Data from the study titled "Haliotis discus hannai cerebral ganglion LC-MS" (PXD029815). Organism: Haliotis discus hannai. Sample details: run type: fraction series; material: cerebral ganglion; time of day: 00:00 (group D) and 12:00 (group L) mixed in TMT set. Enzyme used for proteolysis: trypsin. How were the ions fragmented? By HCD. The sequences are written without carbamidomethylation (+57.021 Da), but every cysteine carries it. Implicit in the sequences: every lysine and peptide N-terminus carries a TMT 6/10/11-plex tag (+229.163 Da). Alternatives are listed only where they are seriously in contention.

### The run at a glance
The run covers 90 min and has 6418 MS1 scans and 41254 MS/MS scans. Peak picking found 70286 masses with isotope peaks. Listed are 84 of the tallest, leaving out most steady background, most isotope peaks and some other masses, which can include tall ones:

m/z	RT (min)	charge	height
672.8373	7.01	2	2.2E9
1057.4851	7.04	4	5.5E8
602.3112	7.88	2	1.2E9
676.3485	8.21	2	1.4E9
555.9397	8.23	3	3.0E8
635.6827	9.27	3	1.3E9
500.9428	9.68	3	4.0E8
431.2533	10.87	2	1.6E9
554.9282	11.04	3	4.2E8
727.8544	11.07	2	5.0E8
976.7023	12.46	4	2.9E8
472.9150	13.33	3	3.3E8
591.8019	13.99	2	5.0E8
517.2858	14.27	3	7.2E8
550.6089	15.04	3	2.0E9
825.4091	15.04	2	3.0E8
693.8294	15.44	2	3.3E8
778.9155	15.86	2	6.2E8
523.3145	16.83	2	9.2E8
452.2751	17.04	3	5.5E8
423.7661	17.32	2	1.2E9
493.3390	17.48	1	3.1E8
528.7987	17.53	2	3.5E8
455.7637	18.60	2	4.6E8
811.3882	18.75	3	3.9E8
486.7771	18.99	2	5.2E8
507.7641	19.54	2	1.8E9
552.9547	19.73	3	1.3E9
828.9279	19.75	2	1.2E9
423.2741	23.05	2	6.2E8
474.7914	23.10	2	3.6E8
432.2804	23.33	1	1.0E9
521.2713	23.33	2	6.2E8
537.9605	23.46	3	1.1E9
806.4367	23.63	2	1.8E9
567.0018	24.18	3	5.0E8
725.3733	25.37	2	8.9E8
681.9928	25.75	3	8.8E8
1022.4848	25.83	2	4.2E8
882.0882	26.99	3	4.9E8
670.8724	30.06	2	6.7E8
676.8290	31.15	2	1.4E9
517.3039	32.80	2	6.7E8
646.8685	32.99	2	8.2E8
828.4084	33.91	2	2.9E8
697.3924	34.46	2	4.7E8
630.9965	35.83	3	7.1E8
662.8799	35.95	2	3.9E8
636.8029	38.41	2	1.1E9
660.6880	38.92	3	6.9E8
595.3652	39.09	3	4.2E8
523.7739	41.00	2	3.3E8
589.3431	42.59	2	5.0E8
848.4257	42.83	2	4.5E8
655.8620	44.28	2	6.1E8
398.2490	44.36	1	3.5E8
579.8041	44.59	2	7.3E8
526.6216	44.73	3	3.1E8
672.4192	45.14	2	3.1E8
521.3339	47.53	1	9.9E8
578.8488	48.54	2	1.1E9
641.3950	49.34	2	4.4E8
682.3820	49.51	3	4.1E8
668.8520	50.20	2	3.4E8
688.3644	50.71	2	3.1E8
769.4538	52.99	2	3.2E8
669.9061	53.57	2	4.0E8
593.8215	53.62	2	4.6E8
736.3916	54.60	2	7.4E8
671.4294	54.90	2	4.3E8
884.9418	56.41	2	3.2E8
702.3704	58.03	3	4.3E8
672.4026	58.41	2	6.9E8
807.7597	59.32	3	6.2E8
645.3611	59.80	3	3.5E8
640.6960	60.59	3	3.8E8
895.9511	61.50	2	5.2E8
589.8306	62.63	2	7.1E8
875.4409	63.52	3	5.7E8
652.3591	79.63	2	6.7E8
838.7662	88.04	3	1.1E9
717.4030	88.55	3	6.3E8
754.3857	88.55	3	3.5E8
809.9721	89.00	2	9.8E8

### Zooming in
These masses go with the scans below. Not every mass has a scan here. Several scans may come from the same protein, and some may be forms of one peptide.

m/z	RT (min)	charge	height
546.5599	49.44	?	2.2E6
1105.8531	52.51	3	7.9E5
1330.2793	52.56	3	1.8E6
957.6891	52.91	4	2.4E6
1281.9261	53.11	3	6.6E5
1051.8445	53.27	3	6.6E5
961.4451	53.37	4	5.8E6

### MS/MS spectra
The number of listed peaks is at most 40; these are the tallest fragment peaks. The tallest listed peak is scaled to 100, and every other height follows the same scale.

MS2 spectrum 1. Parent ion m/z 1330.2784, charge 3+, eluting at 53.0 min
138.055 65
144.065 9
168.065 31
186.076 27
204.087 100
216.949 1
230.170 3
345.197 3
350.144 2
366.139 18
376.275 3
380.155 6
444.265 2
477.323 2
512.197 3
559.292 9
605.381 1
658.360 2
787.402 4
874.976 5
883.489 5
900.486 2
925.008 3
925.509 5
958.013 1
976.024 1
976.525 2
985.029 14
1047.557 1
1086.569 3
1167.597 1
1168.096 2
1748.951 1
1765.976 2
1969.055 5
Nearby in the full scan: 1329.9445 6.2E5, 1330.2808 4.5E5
Candidate: DVDVELFNQTK, glycosylated (about 2223 Da of glycan, composition uncertain) (90%)
Protein: Hemocyanin type 1 (A0A7R6RYX0, Haliotis discus)
Explained peaks:
mz,ion
204.087,ox HexNAc
138.055,ox HexNAc fragment
168.065,ox HexNAc-2H2O
186.076,ox HexNAc-H2O
366.139,ox HexHexNAc
985.029,Y1 2+
144.065,ox HexNAc fragment
559.292,b3
883.489,Y0 2+
1969.055,Y1
787.402,b5
376.275,y1
230.170,cleaved tag
512.197,ox HexHexNAcFuc
345.197,b1
1086.569,Y2 2+
477.323,y2
900.486,b6
1765.976,Y0
658.360,b4
1168.096,Y3 2+ isotope
444.265,b2
605.381,y3
1047.557,b7
1167.597,Y3 2+

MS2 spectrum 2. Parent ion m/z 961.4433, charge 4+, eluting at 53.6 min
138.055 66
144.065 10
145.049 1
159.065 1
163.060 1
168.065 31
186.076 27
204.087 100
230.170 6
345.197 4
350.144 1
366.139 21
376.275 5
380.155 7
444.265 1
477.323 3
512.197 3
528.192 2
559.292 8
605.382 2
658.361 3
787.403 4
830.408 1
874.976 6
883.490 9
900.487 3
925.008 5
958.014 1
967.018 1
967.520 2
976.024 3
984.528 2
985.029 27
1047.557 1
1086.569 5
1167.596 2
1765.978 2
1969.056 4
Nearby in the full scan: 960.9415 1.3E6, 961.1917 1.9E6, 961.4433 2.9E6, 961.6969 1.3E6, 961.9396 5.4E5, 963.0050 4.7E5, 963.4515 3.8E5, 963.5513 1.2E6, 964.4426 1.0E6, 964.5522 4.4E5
Candidate: DVDVELFNQTK carrying about 2077 Da of N-glycan of unsettled composition (90%)
Protein: Hemocyanin type 1 (A0A7R6RYX0, Haliotis discus)
Explained peaks:
mz,ion
204.087,ox HexNAc
138.055,ox HexNAc fragment
168.065,ox HexNAc-2H2O
186.076,ox HexNAc-H2O
985.029,Y1 2+
366.139,ox HexHexNAc
144.065,ox HexNAc fragment
883.490,Y0 2+
559.292,b3
230.170,cleaved tag
376.275,y1
1086.569,Y2 2+
787.403,b5
1969.056,Y1
345.197,b1
900.487,b6
477.323,y2
512.197,ox HexHexNAcFuc
658.361,b4
1167.596,Y3 2+
1765.978,Y0
528.192,ox Hex2HexNAc
605.382,y3
444.265,b2
1047.557,b7

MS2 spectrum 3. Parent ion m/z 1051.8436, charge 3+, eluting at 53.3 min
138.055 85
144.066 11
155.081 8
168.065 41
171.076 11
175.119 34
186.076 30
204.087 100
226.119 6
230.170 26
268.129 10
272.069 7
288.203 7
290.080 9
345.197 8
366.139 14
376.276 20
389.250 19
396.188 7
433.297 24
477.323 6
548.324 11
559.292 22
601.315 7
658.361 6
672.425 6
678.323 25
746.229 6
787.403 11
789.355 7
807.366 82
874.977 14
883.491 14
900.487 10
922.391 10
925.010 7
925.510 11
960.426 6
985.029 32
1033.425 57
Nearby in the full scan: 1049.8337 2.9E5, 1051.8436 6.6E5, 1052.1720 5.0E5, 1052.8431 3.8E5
Candidate: DVDVELFNQTK plus an N-glycan near 1388 Da; its composition is open (90%)
Protein: Hemocyanin type 1 (A0A7R6RYX0, Haliotis discus)
Explained peaks:
mz,ion
204.087,ox HexNAc
138.055,ox HexNAc fragment
168.065,ox HexNAc-2H2O
985.029,Y1 2+
186.076,ox HexNAc-H2O
230.170,cleaved tag
559.292,b3
376.276,y1
883.491,Y0 2+
366.139,ox HexHexNAc
144.066,ox HexNAc fragment
787.403,b5
900.487,b6
345.197,b1
658.361,b4
477.323,y2

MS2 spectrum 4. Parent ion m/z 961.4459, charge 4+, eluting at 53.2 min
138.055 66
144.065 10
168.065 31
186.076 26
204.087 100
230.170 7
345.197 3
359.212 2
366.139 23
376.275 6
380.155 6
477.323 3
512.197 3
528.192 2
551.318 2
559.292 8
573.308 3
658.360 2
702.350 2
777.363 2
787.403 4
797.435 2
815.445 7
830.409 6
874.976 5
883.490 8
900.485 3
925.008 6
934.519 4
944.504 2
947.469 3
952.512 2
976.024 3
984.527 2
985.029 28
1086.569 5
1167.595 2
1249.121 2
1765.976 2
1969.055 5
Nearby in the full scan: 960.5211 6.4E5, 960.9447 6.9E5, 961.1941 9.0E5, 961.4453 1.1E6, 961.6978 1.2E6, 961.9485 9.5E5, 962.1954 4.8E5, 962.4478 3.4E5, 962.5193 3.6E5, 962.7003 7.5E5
Candidate: DVDVELFNQTK carrying about 2077 Da of N-glycan of unsettled composition (90%)
Protein: Hemocyanin type 1 (A0A7R6RYX0, Haliotis discus)
Explained peaks:
mz,ion
204.087,ox HexNAc
138.055,ox HexNAc fragment
168.065,ox HexNAc-2H2O
985.029,Y1 2+
186.076,ox HexNAc-H2O
366.139,ox HexHexNAc
144.065,ox HexNAc fragment
559.292,b3
883.490,Y0 2+
230.170,cleaved tag
376.275,y1
1969.055,Y1
1086.569,Y2 2+
787.403,b5
477.323,y2
512.197,ox HexHexNAcFuc
345.197,b1
900.485,b6
1765.976,Y0
1167.595,Y3 2+
658.360,b4
528.192,ox Hex2HexNAc

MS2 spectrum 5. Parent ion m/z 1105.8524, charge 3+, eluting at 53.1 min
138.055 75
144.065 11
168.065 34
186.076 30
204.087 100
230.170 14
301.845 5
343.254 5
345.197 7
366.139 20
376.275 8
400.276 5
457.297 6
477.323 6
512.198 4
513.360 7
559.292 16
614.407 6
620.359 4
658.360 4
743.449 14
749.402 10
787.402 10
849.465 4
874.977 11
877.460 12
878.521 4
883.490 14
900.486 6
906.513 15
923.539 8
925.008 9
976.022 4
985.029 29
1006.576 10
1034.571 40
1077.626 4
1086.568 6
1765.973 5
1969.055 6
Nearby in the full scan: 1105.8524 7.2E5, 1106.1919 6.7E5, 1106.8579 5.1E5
Candidate: DVDVELFNQTK plus an N-glycan near 1550 Da; its composition is open (90%)
Protein: Hemocyanin type 1 (A0A7R6RYX0, Haliotis discus)
Explained peaks:
mz,ion
204.087,ox HexNAc
138.055,ox HexNAc fragment
168.065,ox HexNAc-2H2O
186.076,ox HexNAc-H2O
985.029,Y1 2+
366.139,ox HexHexNAc
559.292,b3
230.170,cleaved tag
883.490,Y0 2+
144.065,ox HexNAc fragment
787.402,b5
376.275,y1
345.197,b1
477.323,y2
900.486,b6
1969.055,Y1
1086.568,Y2 2+
1765.973,Y0
658.360,b4
849.465,y5-NH3
512.198,ox HexHexNAcFuc

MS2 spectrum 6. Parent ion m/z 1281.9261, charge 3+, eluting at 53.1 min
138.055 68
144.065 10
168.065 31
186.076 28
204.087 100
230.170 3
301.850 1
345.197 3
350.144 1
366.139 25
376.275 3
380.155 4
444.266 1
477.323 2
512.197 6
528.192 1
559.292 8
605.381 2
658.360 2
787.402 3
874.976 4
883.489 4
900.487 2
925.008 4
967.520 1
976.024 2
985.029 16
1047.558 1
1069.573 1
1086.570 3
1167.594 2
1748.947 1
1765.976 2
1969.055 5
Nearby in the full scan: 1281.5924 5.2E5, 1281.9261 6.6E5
Candidate: DVDVELFNQTK carrying about 2077 Da of N-glycan of unsettled composition, taking the precursor as the M+1 isotope peak (90%)
Protein: Hemocyanin type 1 (A0A7R6RYX0, Haliotis discus)
Explained peaks:
mz,ion
204.087,ox HexNAc
138.055,ox HexNAc fragment
168.065,ox HexNAc-2H2O
186.076,ox HexNAc-H2O
366.139,ox HexHexNAc
985.029,Y1 2+
144.065,ox HexNAc fragment
559.292,b3
512.197,ox HexHexNAcFuc
1969.055,Y1
883.489,Y0 2+
787.402,b5
1086.570,Y2 2+
230.170,cleaved tag
376.275,y1
345.197,b1
477.323,y2
900.487,b6
1765.976,Y0
658.360,b4
605.381,y3
1167.594,Y3 2+
1047.558,b7
444.266,b2
528.192,ox Hex2HexNAc

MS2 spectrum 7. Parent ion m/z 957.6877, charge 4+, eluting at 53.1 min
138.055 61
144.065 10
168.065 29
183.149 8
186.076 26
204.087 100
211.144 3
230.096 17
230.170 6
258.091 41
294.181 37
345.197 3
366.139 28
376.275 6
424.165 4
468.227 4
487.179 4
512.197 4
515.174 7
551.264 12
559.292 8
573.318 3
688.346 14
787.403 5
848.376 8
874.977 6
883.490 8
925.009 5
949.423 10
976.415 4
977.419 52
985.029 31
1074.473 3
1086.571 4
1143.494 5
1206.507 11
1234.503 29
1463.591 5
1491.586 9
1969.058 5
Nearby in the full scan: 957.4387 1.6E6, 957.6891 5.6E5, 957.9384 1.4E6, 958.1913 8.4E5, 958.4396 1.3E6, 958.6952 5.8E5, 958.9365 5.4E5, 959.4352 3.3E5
Candidate: DVDVELFNQTK carrying about 2061 Da of N-glycan of unsettled composition, taking the precursor as the M+1 isotope peak (90%)
Protein: Hemocyanin type 1 (A0A7R6RYX0, Haliotis discus)
Explained peaks:
mz,ion
204.087,ox HexNAc
138.055,ox HexNAc fragment
985.029,Y1 2+
168.065,ox HexNAc-2H2O
366.139,ox HexHexNAc
186.076,ox HexNAc-H2O
144.065,ox HexNAc fragment
559.292,b3
883.490,Y0 2+
376.275,y1
230.170,cleaved tag
1969.058,Y1
787.403,b5
512.197,ox HexHexNAcFuc
1086.571,Y2 2+
345.197,b1

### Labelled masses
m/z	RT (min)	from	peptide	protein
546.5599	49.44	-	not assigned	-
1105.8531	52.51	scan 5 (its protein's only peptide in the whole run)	DVDVELFNQTK plus an N-glycan near 1550 Da; its composition is open	Hemocyanin type 1 (A0A7R6RYX0) (rests on one peptide)
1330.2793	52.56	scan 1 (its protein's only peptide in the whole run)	DVDVELFNQTK carrying about 2223 Da of N-glycan of unsettled composition	Hemocyanin type 1 (A0A7R6RYX0) (rests on one peptide)
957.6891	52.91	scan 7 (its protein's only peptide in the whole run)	DVDVELFNQTK plus an N-glycan near 2061 Da; its composition is open, taking the precursor as the M+1 isotope peak	Hemocyanin type 1 (A0A7R6RYX0) (rests on one peptide)
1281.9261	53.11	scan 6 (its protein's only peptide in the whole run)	DVDVELFNQTK plus an N-glycan near 2077 Da; its composition is open, taking the precursor as the M+1 isotope peak	Hemocyanin type 1 (A0A7R6RYX0) (rests on one peptide)
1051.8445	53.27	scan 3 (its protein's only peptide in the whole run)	DVDVELFNQTK, glycosylated (about 1388 Da of glycan, composition uncertain)	Hemocyanin type 1 (A0A7R6RYX0) (rests on one peptide)
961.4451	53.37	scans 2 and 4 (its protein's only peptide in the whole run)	DVDVELFNQTK plus an N-glycan near 2077 Da; its composition is open	Hemocyanin type 1 (A0A7R6RYX0) (rests on one peptide)